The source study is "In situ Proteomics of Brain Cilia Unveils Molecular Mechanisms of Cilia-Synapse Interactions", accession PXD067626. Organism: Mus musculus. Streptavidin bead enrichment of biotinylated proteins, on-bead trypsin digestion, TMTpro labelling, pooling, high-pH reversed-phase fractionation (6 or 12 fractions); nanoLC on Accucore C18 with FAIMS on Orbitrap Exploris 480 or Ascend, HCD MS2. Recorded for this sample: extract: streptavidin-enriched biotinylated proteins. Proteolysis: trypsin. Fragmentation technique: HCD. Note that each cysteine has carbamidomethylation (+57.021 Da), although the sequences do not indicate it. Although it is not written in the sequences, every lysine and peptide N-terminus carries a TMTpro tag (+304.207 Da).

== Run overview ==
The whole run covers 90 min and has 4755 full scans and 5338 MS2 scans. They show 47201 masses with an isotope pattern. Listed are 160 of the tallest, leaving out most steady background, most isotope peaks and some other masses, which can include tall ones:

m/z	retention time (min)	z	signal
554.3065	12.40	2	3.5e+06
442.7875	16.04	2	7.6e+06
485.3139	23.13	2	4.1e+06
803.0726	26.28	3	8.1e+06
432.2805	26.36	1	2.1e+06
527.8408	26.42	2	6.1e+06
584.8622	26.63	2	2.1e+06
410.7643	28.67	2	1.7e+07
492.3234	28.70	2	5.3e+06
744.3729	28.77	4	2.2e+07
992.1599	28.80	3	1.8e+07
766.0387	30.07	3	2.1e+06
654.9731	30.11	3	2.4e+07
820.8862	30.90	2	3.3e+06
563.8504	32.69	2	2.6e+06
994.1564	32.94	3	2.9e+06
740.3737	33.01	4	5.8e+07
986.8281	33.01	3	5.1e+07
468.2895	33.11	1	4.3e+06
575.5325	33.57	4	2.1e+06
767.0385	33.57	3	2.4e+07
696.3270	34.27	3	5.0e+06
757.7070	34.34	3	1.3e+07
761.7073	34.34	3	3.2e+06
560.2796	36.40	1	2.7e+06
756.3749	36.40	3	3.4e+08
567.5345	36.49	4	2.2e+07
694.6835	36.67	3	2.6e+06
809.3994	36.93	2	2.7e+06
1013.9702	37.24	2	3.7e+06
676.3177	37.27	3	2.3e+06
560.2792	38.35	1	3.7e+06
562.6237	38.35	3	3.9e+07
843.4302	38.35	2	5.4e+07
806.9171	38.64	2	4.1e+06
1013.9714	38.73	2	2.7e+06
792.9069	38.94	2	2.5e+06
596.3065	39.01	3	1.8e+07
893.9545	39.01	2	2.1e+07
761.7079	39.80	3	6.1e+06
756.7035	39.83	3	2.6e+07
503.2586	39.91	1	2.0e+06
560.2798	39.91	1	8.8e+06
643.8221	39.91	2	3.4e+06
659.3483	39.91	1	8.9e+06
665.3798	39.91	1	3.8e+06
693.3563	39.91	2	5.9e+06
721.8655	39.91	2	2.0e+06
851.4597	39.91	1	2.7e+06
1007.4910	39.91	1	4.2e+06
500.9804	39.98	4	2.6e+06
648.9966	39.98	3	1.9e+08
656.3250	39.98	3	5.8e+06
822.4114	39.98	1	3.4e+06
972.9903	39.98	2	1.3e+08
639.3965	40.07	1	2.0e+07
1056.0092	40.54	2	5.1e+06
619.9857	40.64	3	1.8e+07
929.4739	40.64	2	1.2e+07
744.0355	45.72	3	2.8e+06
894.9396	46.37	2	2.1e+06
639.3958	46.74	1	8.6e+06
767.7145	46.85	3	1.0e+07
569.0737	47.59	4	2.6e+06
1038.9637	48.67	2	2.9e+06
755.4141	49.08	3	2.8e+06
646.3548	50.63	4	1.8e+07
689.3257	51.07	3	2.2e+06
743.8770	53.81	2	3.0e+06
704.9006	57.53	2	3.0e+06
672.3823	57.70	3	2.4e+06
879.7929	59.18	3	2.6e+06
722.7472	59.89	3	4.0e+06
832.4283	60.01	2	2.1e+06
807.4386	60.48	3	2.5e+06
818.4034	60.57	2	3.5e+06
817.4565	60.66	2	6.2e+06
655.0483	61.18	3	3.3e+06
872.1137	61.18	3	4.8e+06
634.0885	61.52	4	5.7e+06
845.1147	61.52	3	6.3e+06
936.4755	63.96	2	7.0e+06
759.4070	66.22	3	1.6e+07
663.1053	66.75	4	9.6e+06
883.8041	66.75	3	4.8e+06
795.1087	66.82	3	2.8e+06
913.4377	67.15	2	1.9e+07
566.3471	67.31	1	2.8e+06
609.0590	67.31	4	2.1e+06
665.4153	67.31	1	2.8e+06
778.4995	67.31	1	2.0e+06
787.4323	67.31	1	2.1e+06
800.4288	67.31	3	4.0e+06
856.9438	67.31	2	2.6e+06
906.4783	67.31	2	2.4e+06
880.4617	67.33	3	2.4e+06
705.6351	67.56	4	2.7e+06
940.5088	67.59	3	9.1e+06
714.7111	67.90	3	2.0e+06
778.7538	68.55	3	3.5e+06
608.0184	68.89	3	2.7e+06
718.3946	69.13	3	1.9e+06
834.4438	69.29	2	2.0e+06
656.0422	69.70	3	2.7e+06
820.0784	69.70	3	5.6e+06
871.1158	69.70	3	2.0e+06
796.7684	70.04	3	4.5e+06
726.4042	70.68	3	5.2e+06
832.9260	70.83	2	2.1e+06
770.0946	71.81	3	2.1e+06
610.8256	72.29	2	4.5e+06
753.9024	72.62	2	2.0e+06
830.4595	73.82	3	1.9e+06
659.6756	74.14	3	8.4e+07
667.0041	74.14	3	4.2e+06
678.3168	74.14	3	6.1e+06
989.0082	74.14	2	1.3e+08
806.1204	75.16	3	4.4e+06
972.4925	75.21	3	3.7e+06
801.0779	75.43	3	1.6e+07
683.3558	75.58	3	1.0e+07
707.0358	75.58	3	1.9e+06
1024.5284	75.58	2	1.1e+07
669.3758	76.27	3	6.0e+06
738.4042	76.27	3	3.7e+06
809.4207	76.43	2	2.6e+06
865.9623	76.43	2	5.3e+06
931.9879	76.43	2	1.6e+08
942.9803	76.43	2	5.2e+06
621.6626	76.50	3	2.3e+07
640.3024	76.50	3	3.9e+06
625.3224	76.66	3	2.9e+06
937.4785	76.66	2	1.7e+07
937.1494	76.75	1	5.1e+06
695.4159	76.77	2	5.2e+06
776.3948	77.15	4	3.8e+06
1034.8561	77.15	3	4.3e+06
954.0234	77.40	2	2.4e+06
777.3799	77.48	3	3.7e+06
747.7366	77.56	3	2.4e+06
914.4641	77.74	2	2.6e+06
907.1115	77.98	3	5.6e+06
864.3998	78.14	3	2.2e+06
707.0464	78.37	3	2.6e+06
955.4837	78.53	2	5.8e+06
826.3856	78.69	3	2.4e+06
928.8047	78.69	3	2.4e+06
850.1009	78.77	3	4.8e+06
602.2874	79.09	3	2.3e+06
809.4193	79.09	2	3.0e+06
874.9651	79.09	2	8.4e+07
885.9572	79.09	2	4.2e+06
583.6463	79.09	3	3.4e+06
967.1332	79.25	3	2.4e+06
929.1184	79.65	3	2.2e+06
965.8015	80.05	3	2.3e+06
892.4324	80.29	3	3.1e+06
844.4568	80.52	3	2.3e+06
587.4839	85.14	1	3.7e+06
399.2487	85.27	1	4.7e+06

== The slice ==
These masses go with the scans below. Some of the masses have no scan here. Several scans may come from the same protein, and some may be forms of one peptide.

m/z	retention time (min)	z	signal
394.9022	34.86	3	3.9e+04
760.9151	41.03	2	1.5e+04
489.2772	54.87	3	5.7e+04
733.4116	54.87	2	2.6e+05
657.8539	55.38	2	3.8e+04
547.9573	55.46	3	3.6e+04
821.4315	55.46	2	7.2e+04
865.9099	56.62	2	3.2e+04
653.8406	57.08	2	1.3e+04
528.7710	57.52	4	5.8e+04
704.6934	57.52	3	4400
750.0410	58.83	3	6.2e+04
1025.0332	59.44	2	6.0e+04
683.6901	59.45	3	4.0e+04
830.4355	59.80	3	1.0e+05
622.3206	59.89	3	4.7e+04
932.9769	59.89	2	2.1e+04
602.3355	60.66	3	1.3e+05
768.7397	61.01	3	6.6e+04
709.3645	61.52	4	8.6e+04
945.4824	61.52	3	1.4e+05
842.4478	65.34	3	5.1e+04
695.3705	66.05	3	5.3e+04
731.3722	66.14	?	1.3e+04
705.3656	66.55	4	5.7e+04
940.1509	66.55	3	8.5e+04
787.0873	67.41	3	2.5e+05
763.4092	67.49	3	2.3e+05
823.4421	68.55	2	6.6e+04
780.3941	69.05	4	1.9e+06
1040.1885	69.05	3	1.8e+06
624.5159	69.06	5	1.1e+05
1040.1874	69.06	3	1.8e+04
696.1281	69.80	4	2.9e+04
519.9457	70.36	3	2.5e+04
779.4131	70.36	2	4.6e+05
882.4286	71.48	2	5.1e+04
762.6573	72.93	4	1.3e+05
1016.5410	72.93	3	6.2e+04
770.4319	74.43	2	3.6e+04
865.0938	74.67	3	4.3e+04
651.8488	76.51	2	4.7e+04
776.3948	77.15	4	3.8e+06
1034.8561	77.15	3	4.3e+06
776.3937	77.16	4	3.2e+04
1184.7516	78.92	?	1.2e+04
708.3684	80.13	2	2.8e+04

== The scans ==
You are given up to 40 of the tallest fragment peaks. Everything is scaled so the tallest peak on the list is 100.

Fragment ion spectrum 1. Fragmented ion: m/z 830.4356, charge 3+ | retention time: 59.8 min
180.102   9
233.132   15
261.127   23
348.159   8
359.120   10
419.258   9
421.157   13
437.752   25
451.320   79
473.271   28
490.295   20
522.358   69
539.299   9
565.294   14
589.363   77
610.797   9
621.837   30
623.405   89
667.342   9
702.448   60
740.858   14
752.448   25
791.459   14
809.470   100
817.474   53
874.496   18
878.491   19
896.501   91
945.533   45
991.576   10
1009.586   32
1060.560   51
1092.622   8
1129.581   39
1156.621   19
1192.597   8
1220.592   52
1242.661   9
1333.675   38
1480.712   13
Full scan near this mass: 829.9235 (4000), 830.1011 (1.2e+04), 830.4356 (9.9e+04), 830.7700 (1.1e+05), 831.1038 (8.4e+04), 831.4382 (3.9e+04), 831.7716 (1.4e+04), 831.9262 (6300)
Sequence: NAVLDGADCIM[+15.9949]LSGETAK (99%)
From: Pyruvate kinase PKM (Pkm, P52480) (or a close relative)
Explained peaks:
internal IM[+15.9949]-CO	233.132
internal IM[+15.9949]	261.127
internal M[+15.9949]LS	348.159
internal DGAD	359.120
b1	419.258
internal CIM[+15.9949]	421.157
y1	451.320
b2-NH3	473.271
b2	490.295
y2	522.358
b3	589.363
y3	623.405
y16+++	667.342
b4	702.448
y4	752.448
y5-H2O	791.459
y5	809.470
b5	817.474
b6	874.496
y6-H2O	878.491
y6	896.501
b7	945.533
y7-H2O	991.576
y7	1009.586
b8	1060.560
y8-CH4SO	1092.622
y8	1156.621
a9	1192.597
b9	1220.592
b10	1333.675
b11	1480.712

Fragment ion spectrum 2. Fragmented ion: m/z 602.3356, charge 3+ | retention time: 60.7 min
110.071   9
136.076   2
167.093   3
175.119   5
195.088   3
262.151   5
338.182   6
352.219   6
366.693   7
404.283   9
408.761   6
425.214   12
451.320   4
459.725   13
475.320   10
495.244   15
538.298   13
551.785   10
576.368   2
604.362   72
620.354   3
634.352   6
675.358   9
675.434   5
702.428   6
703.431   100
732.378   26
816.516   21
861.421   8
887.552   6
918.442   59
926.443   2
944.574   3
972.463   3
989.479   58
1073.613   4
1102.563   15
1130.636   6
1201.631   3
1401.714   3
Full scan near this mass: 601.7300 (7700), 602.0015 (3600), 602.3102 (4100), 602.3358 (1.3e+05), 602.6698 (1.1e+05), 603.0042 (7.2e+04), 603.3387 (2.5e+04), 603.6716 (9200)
Sequence: VAEVLAGEGHLYSR (99%)
From: Fatty acid synthase (Fasn, P19096)
Explained peaks:
immonium H	110.071
immonium Y	136.076
internal GH-CO	167.093
y1	175.119
internal GH	195.088
y2	262.151
y5++	338.182
y6++	366.693
b1	404.283
y3	425.214
y8++	459.725
b2	475.320
y9++	495.244
y4	538.298
y10++	551.785
a3	576.368
b3	604.362
b10++	634.352
y5	675.358
a4	675.434
b4	703.431
y6	732.378
b5	816.516
y7	861.421
b6	887.552
y8	918.442
b7	944.574
y9	989.479
b8	1073.613
y10	1102.563
b9	1130.636
y11	1201.631
y13	1401.714

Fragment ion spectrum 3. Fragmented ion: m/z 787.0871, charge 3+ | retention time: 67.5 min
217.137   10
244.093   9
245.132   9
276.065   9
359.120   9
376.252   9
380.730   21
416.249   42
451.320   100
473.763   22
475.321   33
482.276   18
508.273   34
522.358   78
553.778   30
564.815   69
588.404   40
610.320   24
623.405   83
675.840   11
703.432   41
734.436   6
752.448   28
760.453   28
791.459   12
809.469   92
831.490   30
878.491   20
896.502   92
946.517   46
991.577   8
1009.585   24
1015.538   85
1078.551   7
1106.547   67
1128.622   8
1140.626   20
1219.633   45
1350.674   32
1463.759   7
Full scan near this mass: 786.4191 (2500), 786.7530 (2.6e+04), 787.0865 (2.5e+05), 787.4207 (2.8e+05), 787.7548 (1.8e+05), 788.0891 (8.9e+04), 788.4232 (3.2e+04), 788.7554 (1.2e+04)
Compared with scan 1, the neutral mass is about 130.05 Da lighter. Recurring here: that scan's y1, y2, y3, y4, y5, y6 and y7. Shifted by that mass: that scan's b11 to 1350.674 (b10 here).
Sequence: AVLDGADCIMLSGETAK (99%)
From: Pyruvate kinase PKM (Pkm, P52480) (or a close relative)
Explained peaks:
internal IM-CO	217.137
internal DGA	244.093
internal IM	245.132
internal DC	276.065
internal DGAD	359.120
b1	376.252
y1	451.320
b2	475.321
y2	522.358
b3	588.404
y3	623.405
b4	703.432
y4-H2O	734.436
y4	752.448
b5	760.453
y5-H2O	791.459
y5	809.469
b6	831.490
y6-H2O	878.491
y6	896.502
b7	946.517
y7-H2O	991.577
y7	1009.585
a8	1078.551
b8	1106.547
y8	1140.626
b9	1219.633
b10	1350.674
b11	1463.759

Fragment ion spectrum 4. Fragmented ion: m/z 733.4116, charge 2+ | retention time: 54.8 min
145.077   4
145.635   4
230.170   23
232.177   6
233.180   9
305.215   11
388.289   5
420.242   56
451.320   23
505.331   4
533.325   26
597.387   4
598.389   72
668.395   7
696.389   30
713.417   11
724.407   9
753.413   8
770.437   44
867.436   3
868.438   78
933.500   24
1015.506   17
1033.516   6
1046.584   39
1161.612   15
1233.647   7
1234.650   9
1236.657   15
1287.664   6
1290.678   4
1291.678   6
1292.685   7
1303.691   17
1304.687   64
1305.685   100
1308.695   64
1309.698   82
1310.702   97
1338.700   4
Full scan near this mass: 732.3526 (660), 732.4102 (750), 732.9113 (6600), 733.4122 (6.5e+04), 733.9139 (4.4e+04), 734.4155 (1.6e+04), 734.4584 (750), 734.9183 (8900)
Sequence: DLYGDFK (99%)
From: Neuronal membrane glycoprotein M6-a (Gpm6a, P35802)
Explained peaks:
intact tag	305.215
b1	420.242
y1	451.320
a2	505.331
b2	533.325
y2	598.389
a3	668.395
b3	696.389
y3	713.417
precursor-H2O++	724.407
b4	753.413
y4	770.437
b5	868.438
y5	933.500
b6	1015.506
y6	1046.584

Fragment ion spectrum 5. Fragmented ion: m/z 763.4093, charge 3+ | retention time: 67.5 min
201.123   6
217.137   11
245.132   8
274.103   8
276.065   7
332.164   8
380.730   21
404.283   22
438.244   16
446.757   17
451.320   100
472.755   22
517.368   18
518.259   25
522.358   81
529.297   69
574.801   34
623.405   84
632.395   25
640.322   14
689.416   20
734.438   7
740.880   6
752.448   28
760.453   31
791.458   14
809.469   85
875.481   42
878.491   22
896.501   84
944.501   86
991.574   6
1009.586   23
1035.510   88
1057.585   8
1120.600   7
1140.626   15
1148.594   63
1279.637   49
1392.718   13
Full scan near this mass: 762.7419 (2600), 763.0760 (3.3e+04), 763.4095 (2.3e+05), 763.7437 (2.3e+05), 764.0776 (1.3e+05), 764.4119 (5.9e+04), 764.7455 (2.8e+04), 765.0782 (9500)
Compared with scan 3, the neutral mass is about 71.03 Da lighter. Shared peaks include scan 3's y1, y2, y3, y4, y5, y6, y7 and y8. Shifted by that mass: scan 3's b2 to 404.283 (b1 here), b3 to 517.368 (b2 here), b4 to 632.395 (b3 here), b5 to 689.416 (b4 here), b6 to 760.453 (b5 here).
Sequence: VLDGADCIMLSGETAK (99%)
From: Pyruvate kinase PKM (Pkm, P52480) (or a close relative)
Explained peaks:
internal LS	201.123
internal IM-CO	217.137
internal IM	245.132
internal SGE	274.103
internal DC	276.065
internal MLS	332.164
b1	404.283
y1	451.320
b2	517.368
y2	522.358
y3	623.405
b3	632.395
b4	689.416
y4-H2O	734.438
y4	752.448
b5	760.453
y5-H2O	791.458
y5	809.469
b6	875.481
y6-H2O	878.491
y6	896.501
y7-H2O	991.574
y7	1009.586
b7	1035.510
a8	1120.600
y8	1140.626
b8	1148.594
b9	1279.637
b10	1392.718

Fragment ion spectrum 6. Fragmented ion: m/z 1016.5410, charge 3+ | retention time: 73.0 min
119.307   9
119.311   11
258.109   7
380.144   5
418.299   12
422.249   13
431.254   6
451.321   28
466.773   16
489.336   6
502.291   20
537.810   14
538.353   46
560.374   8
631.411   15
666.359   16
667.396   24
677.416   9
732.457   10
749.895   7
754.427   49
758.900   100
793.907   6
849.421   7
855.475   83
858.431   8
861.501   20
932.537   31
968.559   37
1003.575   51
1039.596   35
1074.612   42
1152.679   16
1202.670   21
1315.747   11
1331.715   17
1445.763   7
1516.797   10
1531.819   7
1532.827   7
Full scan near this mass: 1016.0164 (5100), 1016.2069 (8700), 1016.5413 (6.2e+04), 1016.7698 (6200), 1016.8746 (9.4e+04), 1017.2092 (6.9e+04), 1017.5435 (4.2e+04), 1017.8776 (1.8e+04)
Sequence: IAAATEAAAQENASEYLAITSESK (99%)
From: Sodium channel regulatory subunit beta-1 (Scn1b, P97952)
Explained peaks:
internal QE	258.109
internal SEY	380.144
b1	418.299
y1	451.321
b2	489.336
y2	538.353
b3	560.374
b4	631.411
y3	667.396
b5	732.457
y4	754.427
y5	855.475
b6	861.501
b7	932.537
y6	968.559
b8	1003.575
y7	1039.596
b9	1074.612
y8	1152.679
b10	1202.670
y9	1315.747
b11	1331.715
b12	1445.763
b13	1516.797
y11	1531.819
y11 M+1	1532.827

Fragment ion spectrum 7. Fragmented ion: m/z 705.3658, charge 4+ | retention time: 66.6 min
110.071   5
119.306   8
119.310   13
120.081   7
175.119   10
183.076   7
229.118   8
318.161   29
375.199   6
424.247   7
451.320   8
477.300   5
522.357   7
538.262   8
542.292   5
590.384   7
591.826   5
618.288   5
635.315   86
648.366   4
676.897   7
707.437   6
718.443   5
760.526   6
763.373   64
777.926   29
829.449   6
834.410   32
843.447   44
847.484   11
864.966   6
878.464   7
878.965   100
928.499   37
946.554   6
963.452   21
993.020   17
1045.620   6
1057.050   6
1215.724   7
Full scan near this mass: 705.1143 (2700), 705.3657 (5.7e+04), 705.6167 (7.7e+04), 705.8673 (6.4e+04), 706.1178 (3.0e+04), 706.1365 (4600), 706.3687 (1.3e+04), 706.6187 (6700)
Sequence: ATLQEVVGLHSDMAVEAGAPYAER (99%)
From: a variant or close relative of Immunoglobulin superfamily member 8 (Igsf8, Q8R366)
Explained peaks:
immonium H	110.071
y1	175.119
internal EV	229.118
y5++	318.161
y3	375.199
b2	477.300
y4	538.262
b3	590.384
y5-NH3	618.288
y5	635.315
b10++	676.897
b4	718.443
y7	763.373
b12++	777.926
y8	834.410
b13++	843.447
b5	847.484
b14++	878.965
b15++	928.499
b6	946.554
y9	963.452
b16++	993.020
b7	1045.620
b18++	1057.050
b9	1215.724

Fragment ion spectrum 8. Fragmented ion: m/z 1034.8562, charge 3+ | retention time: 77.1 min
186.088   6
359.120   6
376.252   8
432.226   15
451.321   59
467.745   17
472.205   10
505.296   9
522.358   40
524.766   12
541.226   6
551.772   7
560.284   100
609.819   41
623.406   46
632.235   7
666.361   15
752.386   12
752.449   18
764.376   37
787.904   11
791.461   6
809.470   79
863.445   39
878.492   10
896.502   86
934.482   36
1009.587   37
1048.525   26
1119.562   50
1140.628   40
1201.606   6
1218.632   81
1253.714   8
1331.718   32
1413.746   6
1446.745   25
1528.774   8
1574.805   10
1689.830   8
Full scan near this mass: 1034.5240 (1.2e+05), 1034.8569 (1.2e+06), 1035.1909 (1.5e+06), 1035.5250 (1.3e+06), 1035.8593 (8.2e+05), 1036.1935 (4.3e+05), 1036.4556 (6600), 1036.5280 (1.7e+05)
Relative to scan 3, this peptide measures about 743.31 Da heavier. The peaks in common include that scan's y1, y2, y3, y4, y5, y6, y7 and y8. Moved by the same mass: scan 3's b2 to 1218.632 (b10 here), b3 to 1331.718 (b11 here), b4 to 1446.745 (b12 here), b6 to 1574.805 (b14 here), b7 to 1689.830 (b15 here).
Sequence: AEGSDVANAVLDGADCIMLSGETAK (99%)
From: Pyruvate kinase PKM (Pkm, P52480)
Explained peaks:
internal AN	186.088
internal DGAD	359.120
b1	376.252
y1	451.321
b2	505.296
y2	522.358
y3	623.406
y4	752.449
b5	764.376
y5-H2O	791.461
y5	809.470
b6	863.445
y6-H2O	878.492
y6	896.502
b7	934.482
y7	1009.587
b8	1048.525
b9	1119.562
y8	1140.628
b10-NH3	1201.606
b10	1218.632
y9	1253.714
b11	1331.718
y10	1413.746
b12	1446.745
y11	1528.774
b14	1574.805
b15	1689.830

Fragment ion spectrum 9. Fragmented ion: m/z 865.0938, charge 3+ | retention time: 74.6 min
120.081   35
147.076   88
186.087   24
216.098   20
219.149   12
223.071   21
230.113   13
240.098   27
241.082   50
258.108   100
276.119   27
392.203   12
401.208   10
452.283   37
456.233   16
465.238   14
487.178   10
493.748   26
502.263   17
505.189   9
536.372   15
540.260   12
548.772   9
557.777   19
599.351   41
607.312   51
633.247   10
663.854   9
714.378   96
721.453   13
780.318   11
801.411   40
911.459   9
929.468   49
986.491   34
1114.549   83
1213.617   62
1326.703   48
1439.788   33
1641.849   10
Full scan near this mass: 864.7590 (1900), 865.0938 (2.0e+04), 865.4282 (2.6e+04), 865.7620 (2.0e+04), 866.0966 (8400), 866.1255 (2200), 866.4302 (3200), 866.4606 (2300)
Sequence: FFDSQGQVLLSDSNTQFVEQ (99%)
From: Neurofibromin (Nf1, Q04690)
Explained peaks:
immonium F	120.081
y1	147.076
internal QG	186.087
internal SQ	216.098
internal TQ	230.113
y2-H2O	258.108
y2	276.119
b1	452.283
b2	599.351
b3	714.378
b4	801.411
b5-H2O	911.459
b5	929.468
b6	986.491
b7	1114.549
b8	1213.617
b9	1326.703
b10	1439.788
b12	1641.849

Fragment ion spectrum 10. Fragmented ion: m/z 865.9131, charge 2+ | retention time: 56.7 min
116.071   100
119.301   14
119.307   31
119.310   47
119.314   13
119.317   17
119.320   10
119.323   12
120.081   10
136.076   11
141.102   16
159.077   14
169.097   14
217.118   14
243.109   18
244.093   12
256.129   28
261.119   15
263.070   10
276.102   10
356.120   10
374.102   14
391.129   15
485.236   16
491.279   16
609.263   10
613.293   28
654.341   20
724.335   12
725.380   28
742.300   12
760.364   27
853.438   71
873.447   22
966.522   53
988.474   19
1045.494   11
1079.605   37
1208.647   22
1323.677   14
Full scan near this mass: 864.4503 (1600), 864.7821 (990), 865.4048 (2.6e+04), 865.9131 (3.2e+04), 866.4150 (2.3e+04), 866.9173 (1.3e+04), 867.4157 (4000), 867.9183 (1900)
Sequence: ADYAQLLEDM[+15.9949]QN (99%)
From: V-type proton ATPase catalytic subunit A (Atp6v1a, P50516)
Explained peaks:
immonium Y	136.076
y2-H2O	243.109
y2-NH3	244.093
y2	261.119
y3-NH3	391.129
b2	491.279
b3	654.341
b4	725.380
b5	853.438
b6	966.522
b7	1079.605
b8	1208.647
b9	1323.677

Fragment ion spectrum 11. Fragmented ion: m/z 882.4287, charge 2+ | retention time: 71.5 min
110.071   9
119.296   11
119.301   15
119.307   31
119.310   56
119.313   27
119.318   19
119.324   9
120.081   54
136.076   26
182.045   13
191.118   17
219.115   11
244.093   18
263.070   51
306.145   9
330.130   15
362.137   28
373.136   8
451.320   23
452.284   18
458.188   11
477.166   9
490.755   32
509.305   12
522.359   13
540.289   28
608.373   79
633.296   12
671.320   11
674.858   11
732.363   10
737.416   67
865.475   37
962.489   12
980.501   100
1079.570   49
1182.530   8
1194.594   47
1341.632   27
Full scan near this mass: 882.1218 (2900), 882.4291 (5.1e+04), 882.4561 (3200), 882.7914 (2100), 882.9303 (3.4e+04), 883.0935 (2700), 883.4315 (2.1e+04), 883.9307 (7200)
Sequence: FGVEQDVDM[+15.9949]VFAS (99%)
From: Pyruvate kinase PKM (Pkm, P52480)
Explained peaks:
immonium F	120.081
internal FA-CO	191.118
internal FA	219.115
internal QD	244.093
internal DM[+15.9949]	263.070
y3-H2O	306.145
internal DVD	330.130
internal VDM[+15.9949]	362.137
internal EQD	373.136
b1	452.284
internal QDVD	458.188
internal DVDM[+15.9949]	477.166
b2	509.305
b3	608.373
b4	737.416
b5	865.475
b6-H2O	962.489
b6	980.501
b7	1079.570
b8	1194.594
b9	1341.632

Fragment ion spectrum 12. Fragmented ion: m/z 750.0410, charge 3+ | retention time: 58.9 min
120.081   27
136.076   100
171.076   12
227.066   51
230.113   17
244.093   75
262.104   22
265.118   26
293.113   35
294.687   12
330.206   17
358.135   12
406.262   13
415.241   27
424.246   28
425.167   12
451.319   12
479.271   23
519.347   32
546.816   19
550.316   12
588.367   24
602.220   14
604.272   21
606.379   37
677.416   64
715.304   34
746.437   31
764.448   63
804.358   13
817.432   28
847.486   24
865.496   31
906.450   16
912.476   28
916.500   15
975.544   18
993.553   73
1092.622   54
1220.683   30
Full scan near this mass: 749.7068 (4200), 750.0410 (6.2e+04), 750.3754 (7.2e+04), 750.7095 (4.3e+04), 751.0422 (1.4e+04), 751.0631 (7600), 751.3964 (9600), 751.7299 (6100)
Sequence: TISASTQVQGGDFNLYEN (99%)
From: Dihydropyrimidinase-related protein 5 (Dpysl5, Q9EQF6)
Explained peaks:
immonium F	120.081
immonium Y	136.076
internal TQ	230.113
y2-H2O	244.093
y2	262.104
internal YE-CO	265.118
internal YE	293.113
internal QGGD	358.135
b1	406.262
y3	425.167
b2	519.347
b3-H2O	588.367
b3	606.379
b4	677.416
b5-H2O	746.437
b5	764.448
b6-H2O	847.486
b6	865.496
b7-H2O	975.544
b7	993.553
b8	1092.622
b9	1220.683

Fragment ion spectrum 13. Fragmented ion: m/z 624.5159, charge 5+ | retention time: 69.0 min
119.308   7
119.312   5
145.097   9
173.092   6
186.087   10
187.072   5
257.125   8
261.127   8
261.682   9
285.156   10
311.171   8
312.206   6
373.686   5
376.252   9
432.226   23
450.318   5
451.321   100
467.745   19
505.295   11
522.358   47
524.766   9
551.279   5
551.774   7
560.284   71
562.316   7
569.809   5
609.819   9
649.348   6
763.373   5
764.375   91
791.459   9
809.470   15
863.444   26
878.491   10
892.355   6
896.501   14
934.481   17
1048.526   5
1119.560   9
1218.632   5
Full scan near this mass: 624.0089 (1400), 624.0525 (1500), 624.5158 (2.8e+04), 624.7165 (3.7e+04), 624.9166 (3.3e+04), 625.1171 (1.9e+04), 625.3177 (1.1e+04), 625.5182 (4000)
Compared with scan 8, the neutral mass is about 16.00 Da heavier. The peaks in common include that scan's b7, b8, b9, b10, y1, y2, y5 and y6.
Sequence: AEGSDVANAVLDGADCIM[+15.9949]LSGETAK (99%)
From: Pyruvate kinase PKM (Pkm, P52480)
Explained peaks:
internal TA-CO	145.097
internal TA	173.092
internal AN	186.087
internal EG	187.072
internal ANA	257.125
internal IM[+15.9949]	261.127
y2++	261.682
internal VAN	285.156
y3++	312.206
b1	376.252
y1	451.321
b2	505.295
y2	522.358
b3	562.316
y8-H2O++	569.809
b4	649.348
b5	764.375
y5-H2O	791.459
y5	809.470
b6	863.444
y6-H2O	878.491
y6	896.501
b7	934.481
b8	1048.526
b9	1119.560
b10	1218.632

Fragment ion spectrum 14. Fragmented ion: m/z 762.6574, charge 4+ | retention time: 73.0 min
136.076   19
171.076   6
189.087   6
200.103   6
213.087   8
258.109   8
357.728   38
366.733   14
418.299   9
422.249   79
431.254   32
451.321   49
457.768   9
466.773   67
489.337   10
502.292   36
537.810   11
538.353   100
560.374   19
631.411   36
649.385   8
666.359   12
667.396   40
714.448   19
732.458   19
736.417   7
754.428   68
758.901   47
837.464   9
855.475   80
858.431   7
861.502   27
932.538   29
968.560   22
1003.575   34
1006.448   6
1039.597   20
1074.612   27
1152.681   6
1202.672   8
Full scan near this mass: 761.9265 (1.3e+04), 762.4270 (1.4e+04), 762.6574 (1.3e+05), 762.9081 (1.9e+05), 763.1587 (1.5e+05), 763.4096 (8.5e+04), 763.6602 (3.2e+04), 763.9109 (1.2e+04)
The same neutral mass as scan 6, at another charge and at about the same time. The peaks in common include that scan's y1, y2, y3, y4, y5, y6, y7 and y8.
Sequence: IAAATEAAAQENASEYLAITSESK (99%)
From: Sodium channel regulatory subunit beta-1 (Scn1b, P97952)
Explained peaks:
immonium Y	136.076
internal TS-H2O	171.076
internal TS	189.087
internal AQ	200.103
internal QE	258.109
b1	418.299
y1	451.321
b2	489.337
y2	538.353
b3	560.374
b4	631.411
y3-H2O	649.385
y3	667.396
b5-H2O	714.448
b5	732.458
y4-H2O	736.417
y4	754.428
y5-H2O	837.464
y5	855.475
b6	861.502
b7	932.538
y6	968.560
b8	1003.575
y7	1039.597
b9	1074.612
y8	1152.681
b10	1202.672

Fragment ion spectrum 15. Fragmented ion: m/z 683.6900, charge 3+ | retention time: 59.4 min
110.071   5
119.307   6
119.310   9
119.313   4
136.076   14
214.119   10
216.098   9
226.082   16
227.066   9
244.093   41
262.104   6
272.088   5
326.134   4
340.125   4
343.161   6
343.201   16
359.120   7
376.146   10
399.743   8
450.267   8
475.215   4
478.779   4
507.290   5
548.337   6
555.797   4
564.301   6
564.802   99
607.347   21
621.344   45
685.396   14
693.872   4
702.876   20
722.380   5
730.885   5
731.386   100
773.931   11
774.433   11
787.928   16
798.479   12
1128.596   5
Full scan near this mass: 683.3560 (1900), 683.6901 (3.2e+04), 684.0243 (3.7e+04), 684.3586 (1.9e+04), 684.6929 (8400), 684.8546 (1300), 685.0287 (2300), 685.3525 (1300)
Sequence: VGSHITGGDIYGIVNEN (99%)
From: V-type proton ATPase catalytic subunit A (Atp6v1a, P50516)
Explained peaks:
immonium H	110.071
immonium Y	136.076
internal VN	214.119
internal TGG	216.098
y2-H2O	244.093
y2	262.104
internal VNE	343.161
b4++	343.201
y3-NH3	359.120
y3	376.146
b5++	399.743
b6++	450.267
y4	475.215
b7++	478.779
b8++	507.290
b3	548.337
b9-H2O++	555.797
b9++	564.802
b10++	621.344
b4	685.396
b11-H2O++	693.872
b11++	702.876
b12-H2O++	722.380
b12++	731.386
b13++	787.928
b5	798.479
b9	1128.596

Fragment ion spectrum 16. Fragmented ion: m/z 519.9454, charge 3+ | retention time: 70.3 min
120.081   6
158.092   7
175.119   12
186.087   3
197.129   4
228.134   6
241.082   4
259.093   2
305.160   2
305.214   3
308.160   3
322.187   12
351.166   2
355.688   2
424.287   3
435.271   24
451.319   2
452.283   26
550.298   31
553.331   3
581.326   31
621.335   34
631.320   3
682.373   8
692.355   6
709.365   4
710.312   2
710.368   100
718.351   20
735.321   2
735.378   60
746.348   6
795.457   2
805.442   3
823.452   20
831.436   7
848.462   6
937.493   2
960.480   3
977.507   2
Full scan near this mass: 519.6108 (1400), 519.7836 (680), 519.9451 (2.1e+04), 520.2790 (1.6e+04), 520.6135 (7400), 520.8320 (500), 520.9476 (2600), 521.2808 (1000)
Sequence: FEELNADLFR (99%)
From: Heat shock cognate 71 kDa protein (Hspa8, P63017) (or a close relative)
Explained peaks:
immonium F	120.081
y1-NH3	158.092
y1	175.119
internal NA	186.087
internal LN	228.134
internal EE-H2O	241.082
internal EE	259.093
y2-NH3	305.160
intact tag	305.214
y2	322.187
a1	424.287
y3	435.271
b1	452.283
y4	550.298
a2	553.331
b2	581.326
y5	621.335
a3	682.373
b3-H2O	692.355
b3	710.368
y6-NH3	718.351
y6	735.378
a4	795.457
b4-H2O	805.442
b4	823.452
y7-NH3	831.436
y7	848.462
b5	937.493
y8-NH3	960.480
y8	977.507

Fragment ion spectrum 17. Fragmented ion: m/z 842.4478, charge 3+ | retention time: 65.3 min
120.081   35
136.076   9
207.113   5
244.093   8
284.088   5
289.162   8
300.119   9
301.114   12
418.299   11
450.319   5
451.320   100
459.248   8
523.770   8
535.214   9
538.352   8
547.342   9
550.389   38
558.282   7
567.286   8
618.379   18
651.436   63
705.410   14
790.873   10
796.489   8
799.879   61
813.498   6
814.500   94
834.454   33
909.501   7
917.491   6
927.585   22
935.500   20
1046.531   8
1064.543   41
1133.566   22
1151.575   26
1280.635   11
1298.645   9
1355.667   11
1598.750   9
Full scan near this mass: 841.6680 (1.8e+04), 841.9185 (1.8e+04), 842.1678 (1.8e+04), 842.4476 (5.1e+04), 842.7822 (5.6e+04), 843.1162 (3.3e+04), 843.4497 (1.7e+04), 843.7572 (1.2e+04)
Sequence: LEASETESFGNEIYTVK (99%)
From: mRNA cap guanine-N(7) methyltransferase (Rnmt, Q9D0L8)
Explained peaks:
immonium F	120.081
immonium Y	136.076
internal NE	244.093
internal GNE	301.114
b1	418.299
y1	451.320
b2	547.342
y2	550.389
b3	618.379
y3	651.436
b4	705.410
y4-H2O	796.489
y4	814.500
b5	834.454
b6-H2O	917.491
y5	927.585
b6	935.500
b7-H2O	1046.531
b7	1064.543
b8-H2O	1133.566
b8	1151.575
b9-H2O	1280.635
b9	1298.645
b10	1355.667
b12	1598.750

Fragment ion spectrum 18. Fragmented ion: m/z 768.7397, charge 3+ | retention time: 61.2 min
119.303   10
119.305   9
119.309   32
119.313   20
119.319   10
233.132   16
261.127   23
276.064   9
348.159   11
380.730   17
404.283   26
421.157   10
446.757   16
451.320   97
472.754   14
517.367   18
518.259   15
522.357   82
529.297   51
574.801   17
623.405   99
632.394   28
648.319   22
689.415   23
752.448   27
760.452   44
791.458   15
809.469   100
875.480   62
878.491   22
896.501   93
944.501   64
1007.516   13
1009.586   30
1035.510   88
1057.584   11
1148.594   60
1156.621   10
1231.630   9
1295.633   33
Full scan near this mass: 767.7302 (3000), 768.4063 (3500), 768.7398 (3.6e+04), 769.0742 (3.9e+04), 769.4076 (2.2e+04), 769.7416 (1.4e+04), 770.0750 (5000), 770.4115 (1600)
Relative to scan 5, this peptide measures about 15.99 Da heavier. The peaks in common include that scan's b8, y1, y2, y3, y4, y5, y6 and y7. Shifted by that mass: that scan's b9 to 1295.633, y8 to 1156.621.
Sequence: VLDGADCIM[+15.9949]LSGETAK (99%)
From: Pyruvate kinase PKM (Pkm, P52480) (or a close relative)
Explained peaks:
internal IM[+15.9949]-CO	233.132
internal IM[+15.9949]	261.127
internal DC	276.064
internal M[+15.9949]LS	348.159
b1	404.283
internal CIM[+15.9949]	421.157
y1	451.320
b2	517.367
y2	522.357
y3	623.405
b3	632.394
b4	689.415
y4	752.448
b5	760.452
y5-H2O	791.458
y5	809.469
b6	875.480
y6-H2O	878.491
y6	896.501
a7	1007.516
y7	1009.586
b7	1035.510
b8	1148.594
y8	1156.621
b9-CH4SO	1231.630
b9	1295.633

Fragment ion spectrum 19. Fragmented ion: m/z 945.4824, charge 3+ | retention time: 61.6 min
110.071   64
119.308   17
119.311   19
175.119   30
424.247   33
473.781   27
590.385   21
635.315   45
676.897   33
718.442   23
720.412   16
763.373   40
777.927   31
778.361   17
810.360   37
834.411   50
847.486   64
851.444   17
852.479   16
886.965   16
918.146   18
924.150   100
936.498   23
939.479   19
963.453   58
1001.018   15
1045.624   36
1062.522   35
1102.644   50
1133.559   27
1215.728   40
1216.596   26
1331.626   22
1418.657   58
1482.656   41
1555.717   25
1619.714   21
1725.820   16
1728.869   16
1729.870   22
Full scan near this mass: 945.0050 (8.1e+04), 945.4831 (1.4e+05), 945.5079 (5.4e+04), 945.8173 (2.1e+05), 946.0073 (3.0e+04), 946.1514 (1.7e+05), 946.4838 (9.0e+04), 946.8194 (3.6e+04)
Compared with scan 7, this peptide measures about 15.99 Da heavier. Recurring here: that scan's b9, b10++, b12++, y1, y5, y7, y8 and y9. Shifted by that mass, divided by the ion's charge: scan 7's b13++ to 851.444, b14++ to 886.965, b15++ to 936.498, b16++ to 1001.018.
Sequence: ATLQEVVGLHSDM[+15.9949]AVEAGAPYAER (99%)
From: a variant or close relative of Immunoglobulin superfamily member 8 (Igsf8, Q8R366)
Explained peaks:
immonium H	110.071
y1	175.119
b3	590.385
y5	635.315
b10++	676.897
b4	718.442
b11++	720.412
y7	763.373
b12++	777.927
y15-CH4SO++	778.361
y15++	810.360
y8	834.411
b5	847.486
b13++	851.444
b14++	886.965
precursor-CH4SO+++	924.150
b15++	936.498
precursor-H2O+++	939.479
y9	963.453
b16++	1001.018
b7	1045.624
y10	1062.522
b8	1102.644
y11	1133.559
b9	1215.728
y12-CH4SO	1216.596
y13-CH4SO	1331.626
y14-CH4SO	1418.657
y14	1482.656
y15-CH4SO	1555.717
y15	1619.714
y17-CH4SO	1725.820

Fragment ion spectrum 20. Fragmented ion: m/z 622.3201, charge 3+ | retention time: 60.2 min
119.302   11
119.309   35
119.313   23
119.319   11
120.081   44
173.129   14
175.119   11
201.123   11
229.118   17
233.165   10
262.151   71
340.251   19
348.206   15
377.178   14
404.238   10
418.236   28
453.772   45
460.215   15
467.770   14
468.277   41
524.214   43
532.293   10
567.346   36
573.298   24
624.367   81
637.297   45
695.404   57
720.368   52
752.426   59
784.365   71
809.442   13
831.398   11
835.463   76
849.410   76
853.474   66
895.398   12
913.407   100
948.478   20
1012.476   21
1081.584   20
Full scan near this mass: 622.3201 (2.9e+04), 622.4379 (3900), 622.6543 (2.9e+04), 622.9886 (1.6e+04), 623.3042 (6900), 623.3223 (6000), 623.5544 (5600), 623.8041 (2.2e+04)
Sequence: YVGAGTVEFIM[+15.9949]DSR (99%)
From: Methylcrotonoyl-CoA carboxylase subunit alpha, mitochondrial (Mccc1, Q99MR8)
Explained peaks:
immonium F	120.081
internal TV-CO	173.129
y1	175.119
internal TV	201.123
internal VE	229.118
y2	262.151
y3	377.178
y4-CH4SO	460.215
b1	468.277
y4	524.214
b2	567.346
y5-CH4SO	573.298
b3	624.367
y5	637.297
b4	695.404
y6-CH4SO	720.368
b5	752.426
y6	784.365
b6-H2O	835.463
y7-CH4SO	849.410
b6	853.474
y7-H2O	895.398
y7	913.407
y8-CH4SO	948.478
y8	1012.476
b8	1081.584

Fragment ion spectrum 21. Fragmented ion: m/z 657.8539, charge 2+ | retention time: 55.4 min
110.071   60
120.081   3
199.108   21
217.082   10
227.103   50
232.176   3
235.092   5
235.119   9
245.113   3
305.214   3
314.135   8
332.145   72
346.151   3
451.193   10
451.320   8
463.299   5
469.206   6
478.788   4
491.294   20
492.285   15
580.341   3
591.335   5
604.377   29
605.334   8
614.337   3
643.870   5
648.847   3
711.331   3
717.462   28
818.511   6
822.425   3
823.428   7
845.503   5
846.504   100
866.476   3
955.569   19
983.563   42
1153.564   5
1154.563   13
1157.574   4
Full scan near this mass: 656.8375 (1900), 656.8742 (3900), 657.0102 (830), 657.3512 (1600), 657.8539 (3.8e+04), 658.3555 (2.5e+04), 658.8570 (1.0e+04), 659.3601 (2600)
Sequence: WILEHPES (99%)
From: Glycogen debranching enzyme (Agl, F8VPN4)
Explained peaks:
immonium H	110.071
internal PE-CO	199.108
y2-H2O	217.082
internal PE	227.103
y2	235.092
internal HP	235.119
intact tag	305.214
y3-H2O	314.135
y3	332.145
y4-H2O	451.193
a1	463.299
y4	469.206
b1	491.294
b5++	492.285
b2	604.377
b7++	605.334
precursor-H2O++	648.847
y6	711.331
b3	717.462
a4	818.511
b4	846.504
a5	955.569
b5	983.563

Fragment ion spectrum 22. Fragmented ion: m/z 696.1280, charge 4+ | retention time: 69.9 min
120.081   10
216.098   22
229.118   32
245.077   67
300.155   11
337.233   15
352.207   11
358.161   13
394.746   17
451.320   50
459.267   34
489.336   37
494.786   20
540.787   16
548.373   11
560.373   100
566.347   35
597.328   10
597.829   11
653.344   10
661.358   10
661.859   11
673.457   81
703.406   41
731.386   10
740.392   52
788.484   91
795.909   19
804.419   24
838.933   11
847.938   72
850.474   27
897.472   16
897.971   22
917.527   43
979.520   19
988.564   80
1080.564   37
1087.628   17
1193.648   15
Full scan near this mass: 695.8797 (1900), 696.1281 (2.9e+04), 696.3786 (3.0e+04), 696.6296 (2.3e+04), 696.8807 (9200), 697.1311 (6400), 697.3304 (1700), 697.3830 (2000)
Sequence: ALALDEAVSQSAQITEFHDK (99%)
From: a variant or close relative of Microtubule-actin cross-linking factor 1, isoforms 1/2/3/4 (Macf1, Q9QXZ0)
Explained peaks:
immonium F	120.081
internal SQ	216.098
internal LD	229.118
internal DE	245.077
internal ALD	300.155
y3++	352.207
internal LDE	358.161
y1	451.320
b2	489.336
y6++	540.787
b3	560.373
y2	566.347
y7++	597.328
y7++ M+1	597.829
y8++	661.358
y8++ M+1	661.859
b4	673.457
y3	703.406
y10-H2O++	731.386
y10++	740.392
b5	788.484
y11-NH3++	795.909
y11++	804.419
y12-H2O++	838.933
y12++	847.938
y4	850.474
y13++	897.472
y13++ M+1	897.971
b6	917.527
y5	979.520
b7	988.564
y6	1080.564
b8	1087.628
y7	1193.648

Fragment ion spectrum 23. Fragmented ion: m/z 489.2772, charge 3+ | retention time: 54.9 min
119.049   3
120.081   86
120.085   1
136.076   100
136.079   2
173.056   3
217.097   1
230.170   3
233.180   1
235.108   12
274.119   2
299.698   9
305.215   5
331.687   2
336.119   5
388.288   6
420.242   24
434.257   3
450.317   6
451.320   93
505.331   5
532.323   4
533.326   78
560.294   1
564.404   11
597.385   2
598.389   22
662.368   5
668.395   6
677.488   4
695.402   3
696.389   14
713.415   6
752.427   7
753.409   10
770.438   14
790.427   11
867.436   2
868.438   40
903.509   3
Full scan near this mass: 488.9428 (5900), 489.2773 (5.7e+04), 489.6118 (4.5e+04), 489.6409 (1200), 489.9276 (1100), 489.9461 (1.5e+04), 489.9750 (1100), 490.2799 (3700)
Same neutral mass as scan 4, in a different charge state and at about the same time. Recurring here: scan 4's b2, b3, b4, b5, y1, y2, y3 and y4.
Sequence: DLYGDFK (99%)
From: Neuronal membrane glycoprotein M6-a (Gpm6a, P35802)
Explained peaks:
immonium F	120.081
immonium Y	136.076
internal GD	173.056
y2++	299.698
intact tag	305.215
internal YGD	336.119
b1	420.242
y1	451.320
a2	505.331
b2	533.326
y2	598.389
a3	668.395
y3-H2O	695.402
b3	696.389
y3	713.415
y4-H2O	752.427
b4	753.409
y4	770.438
b5	868.438

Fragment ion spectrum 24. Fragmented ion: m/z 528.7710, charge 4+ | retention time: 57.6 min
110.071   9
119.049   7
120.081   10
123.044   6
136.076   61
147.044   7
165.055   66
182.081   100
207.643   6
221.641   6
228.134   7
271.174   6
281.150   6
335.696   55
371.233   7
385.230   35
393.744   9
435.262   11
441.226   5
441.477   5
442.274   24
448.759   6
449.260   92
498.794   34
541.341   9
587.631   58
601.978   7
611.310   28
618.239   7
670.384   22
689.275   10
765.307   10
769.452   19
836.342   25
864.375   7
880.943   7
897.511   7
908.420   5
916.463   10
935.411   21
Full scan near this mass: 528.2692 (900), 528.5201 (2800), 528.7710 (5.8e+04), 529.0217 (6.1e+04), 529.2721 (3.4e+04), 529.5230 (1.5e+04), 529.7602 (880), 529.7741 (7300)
Sequence: HVEVQVFGDHHGNAVY (99%)
From: Methylcrotonoyl-CoA carboxylase subunit alpha, mitochondrial (Mccc1, Q99MR8)
Explained peaks:
immonium H	110.071
immonium F	120.081
immonium Y	136.076
y1	182.081
b1++	221.641
internal VQ	228.134
b2++	271.174
y2	281.150
b3++	335.696
b4++	385.230
b1	442.274
b5++	449.260
b6++	498.794
b2	541.341
b13+++	587.631
b14+++	611.310
b3	670.384
b4	769.452
b13++	880.943
b5	897.511
b14++	916.463

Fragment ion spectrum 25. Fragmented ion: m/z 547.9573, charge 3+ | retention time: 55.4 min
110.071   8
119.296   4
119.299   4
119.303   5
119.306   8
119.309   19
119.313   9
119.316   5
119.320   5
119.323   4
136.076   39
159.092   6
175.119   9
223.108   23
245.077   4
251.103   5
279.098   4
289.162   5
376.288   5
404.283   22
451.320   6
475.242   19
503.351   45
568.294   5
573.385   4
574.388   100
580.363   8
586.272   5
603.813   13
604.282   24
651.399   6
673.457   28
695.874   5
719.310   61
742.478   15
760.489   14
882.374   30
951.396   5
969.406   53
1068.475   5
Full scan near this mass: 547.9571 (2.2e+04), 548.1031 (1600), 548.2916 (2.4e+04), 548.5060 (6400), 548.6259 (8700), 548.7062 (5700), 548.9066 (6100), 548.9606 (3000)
Sequence: VVAVSYDEWNR (99%)
From: Glycogen debranching enzyme (Agl, F8VPN4)
Explained peaks:
immonium Y	136.076
immonium W	159.092
y1	175.119
internal SY-CO	223.108
internal DE	245.077
internal SY	251.103
internal YD	279.098
y2	289.162
a1	376.288
b1	404.283
y3	475.242
b2	503.351
b3	574.388
y4-H2O	586.272
y4	604.282
b4	673.457
y5	719.310
b5-H2O	742.478
b5	760.489
y6	882.374
y7-H2O	951.396
y7	969.406
y8	1068.475

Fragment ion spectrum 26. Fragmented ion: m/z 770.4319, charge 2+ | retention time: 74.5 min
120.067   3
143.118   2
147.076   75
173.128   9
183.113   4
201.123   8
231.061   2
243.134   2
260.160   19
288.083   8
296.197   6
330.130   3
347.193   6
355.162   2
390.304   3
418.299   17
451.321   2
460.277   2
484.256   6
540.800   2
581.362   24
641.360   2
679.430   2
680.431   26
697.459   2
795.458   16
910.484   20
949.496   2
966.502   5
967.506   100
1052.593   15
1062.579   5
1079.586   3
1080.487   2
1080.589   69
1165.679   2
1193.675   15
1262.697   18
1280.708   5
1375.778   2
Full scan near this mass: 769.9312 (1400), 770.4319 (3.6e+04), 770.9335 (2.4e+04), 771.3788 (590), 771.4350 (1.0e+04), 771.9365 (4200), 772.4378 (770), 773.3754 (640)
Sequence: IYVDDGLISLQ (99%)
From: Pyruvate kinase PKM (Pkm, P52480)
Explained peaks:
y1	147.076
internal IS-CO	173.128
internal IS-H2O	183.113
internal IS	201.123
internal DD	231.061
y2-NH3	243.134
y2	260.160
internal DDG	288.083
internal VDD	330.130
y3	347.193
a1	390.304
b1	418.299
y4	460.277
b2	581.362
b3	680.431
b4	795.458
b5	910.484
b6-H2O	949.496
b6	967.506
a7	1052.593
b7-H2O	1062.579
b7	1080.589
a8	1165.679
b8	1193.675
b9-H2O	1262.697
b9	1280.708
b10-H2O	1375.778

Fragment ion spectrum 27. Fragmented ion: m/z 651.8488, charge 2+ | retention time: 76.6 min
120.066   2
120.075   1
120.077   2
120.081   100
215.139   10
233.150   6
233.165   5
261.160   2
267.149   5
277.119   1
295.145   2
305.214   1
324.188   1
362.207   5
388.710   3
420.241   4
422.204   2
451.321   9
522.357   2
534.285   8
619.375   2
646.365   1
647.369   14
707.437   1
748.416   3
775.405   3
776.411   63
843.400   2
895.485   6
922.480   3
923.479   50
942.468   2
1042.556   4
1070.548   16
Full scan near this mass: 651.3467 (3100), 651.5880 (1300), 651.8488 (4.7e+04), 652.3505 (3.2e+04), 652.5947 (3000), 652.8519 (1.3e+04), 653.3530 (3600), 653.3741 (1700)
Sequence: DNLEFFLT (99%)
From: Fatty acid synthase (Fasn, P19096)
Explained peaks:
y1	120.066
immonium F	120.081
y2-H2O	215.139
y2	233.150
internal FL-CO	233.165
internal FL	261.160
internal FF-CO	267.149
internal EF	277.119
internal FF	295.145
intact tag	305.214
y3-H2O	362.207
b1	420.241
b2	534.285
a3	619.375
b3	647.369
a4	748.416
b4	776.411
a5	895.485
b5	923.479
a6	1042.556
b6	1070.548

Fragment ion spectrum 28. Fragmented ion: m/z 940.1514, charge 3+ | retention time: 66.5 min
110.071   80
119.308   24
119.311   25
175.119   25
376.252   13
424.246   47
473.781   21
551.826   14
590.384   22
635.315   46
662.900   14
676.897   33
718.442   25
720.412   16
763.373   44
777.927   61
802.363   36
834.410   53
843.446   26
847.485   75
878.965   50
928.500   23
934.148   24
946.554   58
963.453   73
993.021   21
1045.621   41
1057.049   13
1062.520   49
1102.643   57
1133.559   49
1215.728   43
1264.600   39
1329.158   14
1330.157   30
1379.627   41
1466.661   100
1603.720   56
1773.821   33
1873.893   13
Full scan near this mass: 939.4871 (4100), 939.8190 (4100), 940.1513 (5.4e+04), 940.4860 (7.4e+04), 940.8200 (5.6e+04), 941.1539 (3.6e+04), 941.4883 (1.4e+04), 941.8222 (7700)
Same neutral mass as scan 7, at another charge and at about the same time. Recurring here: scan 7's b15++, b16++, b18++, y1, y5, y7, y8 and y9.
Sequence: ATLQEVVGLHSDMAVEAGAPYAER (99%)
From: a variant or close relative of Immunoglobulin superfamily member 8 (Igsf8, Q8R366)
Explained peaks:
immonium H	110.071
y1	175.119
b1	376.252
b3	590.384
y5	635.315
b10++	676.897
b4	718.442
b11++	720.412
y7	763.373
b12++	777.927
y15++	802.363
y8	834.410
b13++	843.446
b5	847.485
b14++	878.965
b15++	928.500
precursor-H2O+++	934.148
b6	946.554
y9	963.453
b16++	993.021
b7	1045.621
b18++	1057.049
y10	1062.520
b8	1102.643
y11	1133.559
b9	1215.728
y12	1264.600
y13	1379.627
y14	1466.661
y15	1603.720
y17	1773.821

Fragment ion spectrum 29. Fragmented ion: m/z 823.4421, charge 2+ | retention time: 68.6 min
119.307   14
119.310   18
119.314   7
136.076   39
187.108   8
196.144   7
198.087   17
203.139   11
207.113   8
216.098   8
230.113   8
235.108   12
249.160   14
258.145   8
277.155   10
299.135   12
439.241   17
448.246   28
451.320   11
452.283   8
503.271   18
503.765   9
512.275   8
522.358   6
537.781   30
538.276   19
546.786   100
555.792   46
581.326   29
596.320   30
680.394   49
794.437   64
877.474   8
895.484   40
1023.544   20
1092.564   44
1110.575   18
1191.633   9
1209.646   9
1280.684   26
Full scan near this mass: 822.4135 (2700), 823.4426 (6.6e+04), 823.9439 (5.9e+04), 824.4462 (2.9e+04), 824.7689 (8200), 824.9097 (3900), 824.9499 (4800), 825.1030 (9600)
Sequence: FEVNTQSVAYLA (99%)
From: Neurofibromin (Nf1, Q04690)
Explained peaks:
immonium Y	136.076
internal SV	187.108
internal NT-H2O	198.087
y2	203.139
internal AY-CO	207.113
internal NT	216.098
internal TQ	230.113
internal AY	235.108
internal YL-CO	249.160
internal SVA	258.145
internal YL	277.155
b1	452.283
b2	581.326
b3	680.394
b4	794.437
b5-H2O	877.474
b5	895.484
b6	1023.544
b7-H2O	1092.564
b7	1110.575
b8-H2O	1191.633
b8	1209.646
b9	1280.684

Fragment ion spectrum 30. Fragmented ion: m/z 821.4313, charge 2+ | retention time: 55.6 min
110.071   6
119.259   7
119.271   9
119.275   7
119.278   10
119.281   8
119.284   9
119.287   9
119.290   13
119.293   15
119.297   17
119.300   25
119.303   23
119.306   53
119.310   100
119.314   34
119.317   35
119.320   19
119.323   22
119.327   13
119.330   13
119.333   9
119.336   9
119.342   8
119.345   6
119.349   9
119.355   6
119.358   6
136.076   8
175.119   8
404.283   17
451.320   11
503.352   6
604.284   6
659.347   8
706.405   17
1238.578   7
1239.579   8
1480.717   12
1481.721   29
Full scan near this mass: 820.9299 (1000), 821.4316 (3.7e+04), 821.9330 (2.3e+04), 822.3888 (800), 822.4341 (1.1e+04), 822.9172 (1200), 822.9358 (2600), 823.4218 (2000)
Same neutral mass as scan 25, at another charge and at about the same time. Recurring here: scan 25's b1, b2, y1 and y4.
Sequence: VVAVSYDEWNR (90%)
From: Glycogen debranching enzyme (Agl, F8VPN4)
Explained peaks:
immonium Y	136.076
y1	175.119
b1	404.283
b2	503.352
y4	604.284
y10	1238.578
y10 M+1	1239.579

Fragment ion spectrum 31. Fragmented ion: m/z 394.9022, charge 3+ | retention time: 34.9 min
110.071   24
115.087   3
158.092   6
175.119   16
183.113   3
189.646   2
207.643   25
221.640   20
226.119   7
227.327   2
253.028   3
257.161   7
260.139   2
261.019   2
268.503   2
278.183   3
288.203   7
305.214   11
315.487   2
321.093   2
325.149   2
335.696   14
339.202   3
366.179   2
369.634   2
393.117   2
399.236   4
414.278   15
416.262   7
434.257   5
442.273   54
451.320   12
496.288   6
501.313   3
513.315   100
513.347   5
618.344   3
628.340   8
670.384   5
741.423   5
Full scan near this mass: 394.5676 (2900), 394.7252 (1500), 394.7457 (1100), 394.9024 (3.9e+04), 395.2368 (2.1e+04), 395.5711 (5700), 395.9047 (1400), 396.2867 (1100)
Sequence: HLDPIQR (95%)
From: Zinc finger protein 184 (Zfp184, Q7TSH9)
Explained peaks:
immonium H	110.071
y1-NH3	158.092
y1	175.119
b1++	221.640
y4++	257.161
b2++	278.183
intact tag	305.214
b3++	335.696
internal PIQ	339.202
y3-NH3	399.236
a1	414.278
y3	416.262
b1	442.273
y4-NH3	496.288
y4	513.315
y5	628.340
b3	670.384
y6	741.423

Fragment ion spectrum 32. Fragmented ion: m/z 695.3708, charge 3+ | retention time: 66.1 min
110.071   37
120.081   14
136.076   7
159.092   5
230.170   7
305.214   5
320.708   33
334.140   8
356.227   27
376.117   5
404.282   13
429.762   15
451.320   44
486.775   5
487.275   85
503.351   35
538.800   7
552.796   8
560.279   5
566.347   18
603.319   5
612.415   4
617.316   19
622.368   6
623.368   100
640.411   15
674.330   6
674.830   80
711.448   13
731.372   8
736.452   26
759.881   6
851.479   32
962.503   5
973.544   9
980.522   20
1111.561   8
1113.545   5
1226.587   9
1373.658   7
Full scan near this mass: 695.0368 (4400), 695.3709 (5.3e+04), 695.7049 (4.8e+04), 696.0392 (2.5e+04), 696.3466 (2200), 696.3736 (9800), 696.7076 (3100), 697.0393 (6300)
Sequence: VVHAFDMEDLGDK (99%)
From: CDGSH iron-sulfur domain-containing protein 1 (Cisd1, Q91WS0)
Explained peaks:
immonium H	110.071
immonium F	120.081
intact tag	305.214
b3++	320.708
internal AFD	334.140
b4++	356.227
internal DME	376.117
b1	404.282
b5++	429.762
y1	451.320
b6++	487.275
b2	503.351
b7++	552.796
y2	566.347
a3	612.415
b8++	617.316
y3	623.368
b3	640.411
b9++	674.830
b4	711.448
b10++	731.372
y4	736.452
b11++	759.881
y5	851.479
y6-H2O	962.503
b6	973.544
y6	980.522
y7	1111.561
y8	1226.587
y9	1373.658

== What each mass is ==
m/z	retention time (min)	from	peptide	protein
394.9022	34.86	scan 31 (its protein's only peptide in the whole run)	HLDPIQR	Zfp184 (rests on one peptide)
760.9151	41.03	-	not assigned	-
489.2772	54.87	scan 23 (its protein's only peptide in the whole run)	DLYGDFK	Gpm6a (rests on one peptide)
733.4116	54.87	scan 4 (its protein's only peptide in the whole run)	DLYGDFK	Gpm6a (rests on one peptide)
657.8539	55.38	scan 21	WILEHPES	Agl
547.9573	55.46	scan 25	VVAVSYDEWNR	Agl
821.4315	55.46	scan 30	VVAVSYDEWNR	Agl
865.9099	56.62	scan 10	ADYAQLLEDM[+15.9949]QN	Atp6v1a
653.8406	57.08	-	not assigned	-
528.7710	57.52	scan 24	HVEVQVFGDHHGNAVY	Mccc1
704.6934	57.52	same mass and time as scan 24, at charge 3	HVEVQVFGDHHGNAVY	Mccc1
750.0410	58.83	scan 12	TISASTQVQGGDFNLYEN	Dpysl5
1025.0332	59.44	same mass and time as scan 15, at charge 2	VGSHITGGDIYGIVNEN	Atp6v1a
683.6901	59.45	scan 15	VGSHITGGDIYGIVNEN	Atp6v1a
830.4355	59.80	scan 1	NAVLDGADCIM[+15.9949]LSGETAK	Pkm (or a close relative)
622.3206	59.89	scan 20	YVGAGTVEFIM[+15.9949]DSR	Mccc1
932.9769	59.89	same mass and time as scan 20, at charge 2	YVGAGTVEFIM[+15.9949]DSR	Mccc1
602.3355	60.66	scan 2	VAEVLAGEGHLYSR	Fasn
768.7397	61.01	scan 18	VLDGADCIM[+15.9949]LSGETAK	Pkm (or a close relative)
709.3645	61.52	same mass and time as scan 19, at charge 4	ATLQEVVGLHSDM[+15.9949]AVEAGAPYAER	a variant or close relative of Igsf8
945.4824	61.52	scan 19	ATLQEVVGLHSDM[+15.9949]AVEAGAPYAER	a variant or close relative of Igsf8
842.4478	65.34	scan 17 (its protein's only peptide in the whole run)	LEASETESFGNEIYTVK	Rnmt (rests on one peptide)
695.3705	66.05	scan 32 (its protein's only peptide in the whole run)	VVHAFDMEDLGDK	Cisd1 (rests on one peptide)
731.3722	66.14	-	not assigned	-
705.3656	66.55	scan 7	ATLQEVVGLHSDMAVEAGAPYAER	a variant or close relative of Igsf8
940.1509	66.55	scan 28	ATLQEVVGLHSDMAVEAGAPYAER	a variant or close relative of Igsf8
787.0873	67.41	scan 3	AVLDGADCIMLSGETAK	Pkm (or a close relative)
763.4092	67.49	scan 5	VLDGADCIMLSGETAK	Pkm (or a close relative)
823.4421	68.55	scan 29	FEVNTQSVAYLA	Nf1
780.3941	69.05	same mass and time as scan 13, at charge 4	AEGSDVANAVLDGADCIM[+15.9949]LSGETAK	Pkm
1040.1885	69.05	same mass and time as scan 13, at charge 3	AEGSDVANAVLDGADCIM[+15.9949]LSGETAK	Pkm
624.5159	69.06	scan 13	AEGSDVANAVLDGADCIM[+15.9949]LSGETAK	Pkm
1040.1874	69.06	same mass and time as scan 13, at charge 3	AEGSDVANAVLDGADCIM[+15.9949]LSGETAK	Pkm
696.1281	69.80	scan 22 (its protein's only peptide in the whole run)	ALALDEAVSQSAQITEFHDK	a variant or close relative of Macf1 (rests on one peptide)
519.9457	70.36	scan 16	FEELNADLFR	Hspa8 (or a close relative)
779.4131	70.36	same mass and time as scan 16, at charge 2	FEELNADLFR	Hspa8 (or a close relative)
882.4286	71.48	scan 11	FGVEQDVDM[+15.9949]VFAS	Pkm
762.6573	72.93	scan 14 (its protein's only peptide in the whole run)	IAAATEAAAQENASEYLAITSESK	Scn1b (rests on one peptide)
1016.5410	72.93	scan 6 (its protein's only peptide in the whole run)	IAAATEAAAQENASEYLAITSESK	Scn1b (rests on one peptide)
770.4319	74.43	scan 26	IYVDDGLISLQ	Pkm
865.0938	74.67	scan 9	FFDSQGQVLLSDSNTQFVEQ	Nf1
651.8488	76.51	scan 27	DNLEFFLT	Fasn
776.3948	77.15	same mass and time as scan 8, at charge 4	AEGSDVANAVLDGADCIMLSGETAK	Pkm
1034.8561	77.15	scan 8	AEGSDVANAVLDGADCIMLSGETAK	Pkm
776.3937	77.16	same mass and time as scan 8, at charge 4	AEGSDVANAVLDGADCIMLSGETAK	Pkm
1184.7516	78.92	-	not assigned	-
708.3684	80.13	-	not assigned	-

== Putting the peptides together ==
- Scans 1, 3, 5, 8, 11, 13, 18 and 26: 6 peptides of Pyruvate kinase PKM (Pkm, P52480). These scans cover residues 174-184, 231-243 and 343-367 of its 531 residues. 3 of the peptides could also come from a close relative.
- Scans 2 and 27: 2 peptides of Fatty acid synthase (Fasn, P19096). These scans cover residues 791-798 and 1237-1250 of its 2504 residues.
- Scans 9 and 29: 2 peptides of Neurofibromin (Nf1, Q04690). These scans cover residues 946-965 and 2431-2442 of its 2841 residues.
- Scans 10 and 15: 2 peptides of V-type proton ATPase catalytic subunit A (Atp6v1a, P50516). These scans cover residues 143-159 and 599-610 of its 617 residues.
- Scans 20 and 24: 2 peptides of Methylcrotonoyl-CoA carboxylase subunit alpha, mitochondrial (Mccc1, Q99MR8). These scans cover residues 251-266 and 311-324 of its 717 residues.
- Scans 21, 25 and 30: 2 peptides of Glycogen debranching enzyme (Agl, F8VPN4). These scans cover residues 227-234 and 1319-1329 of its 1532 residues.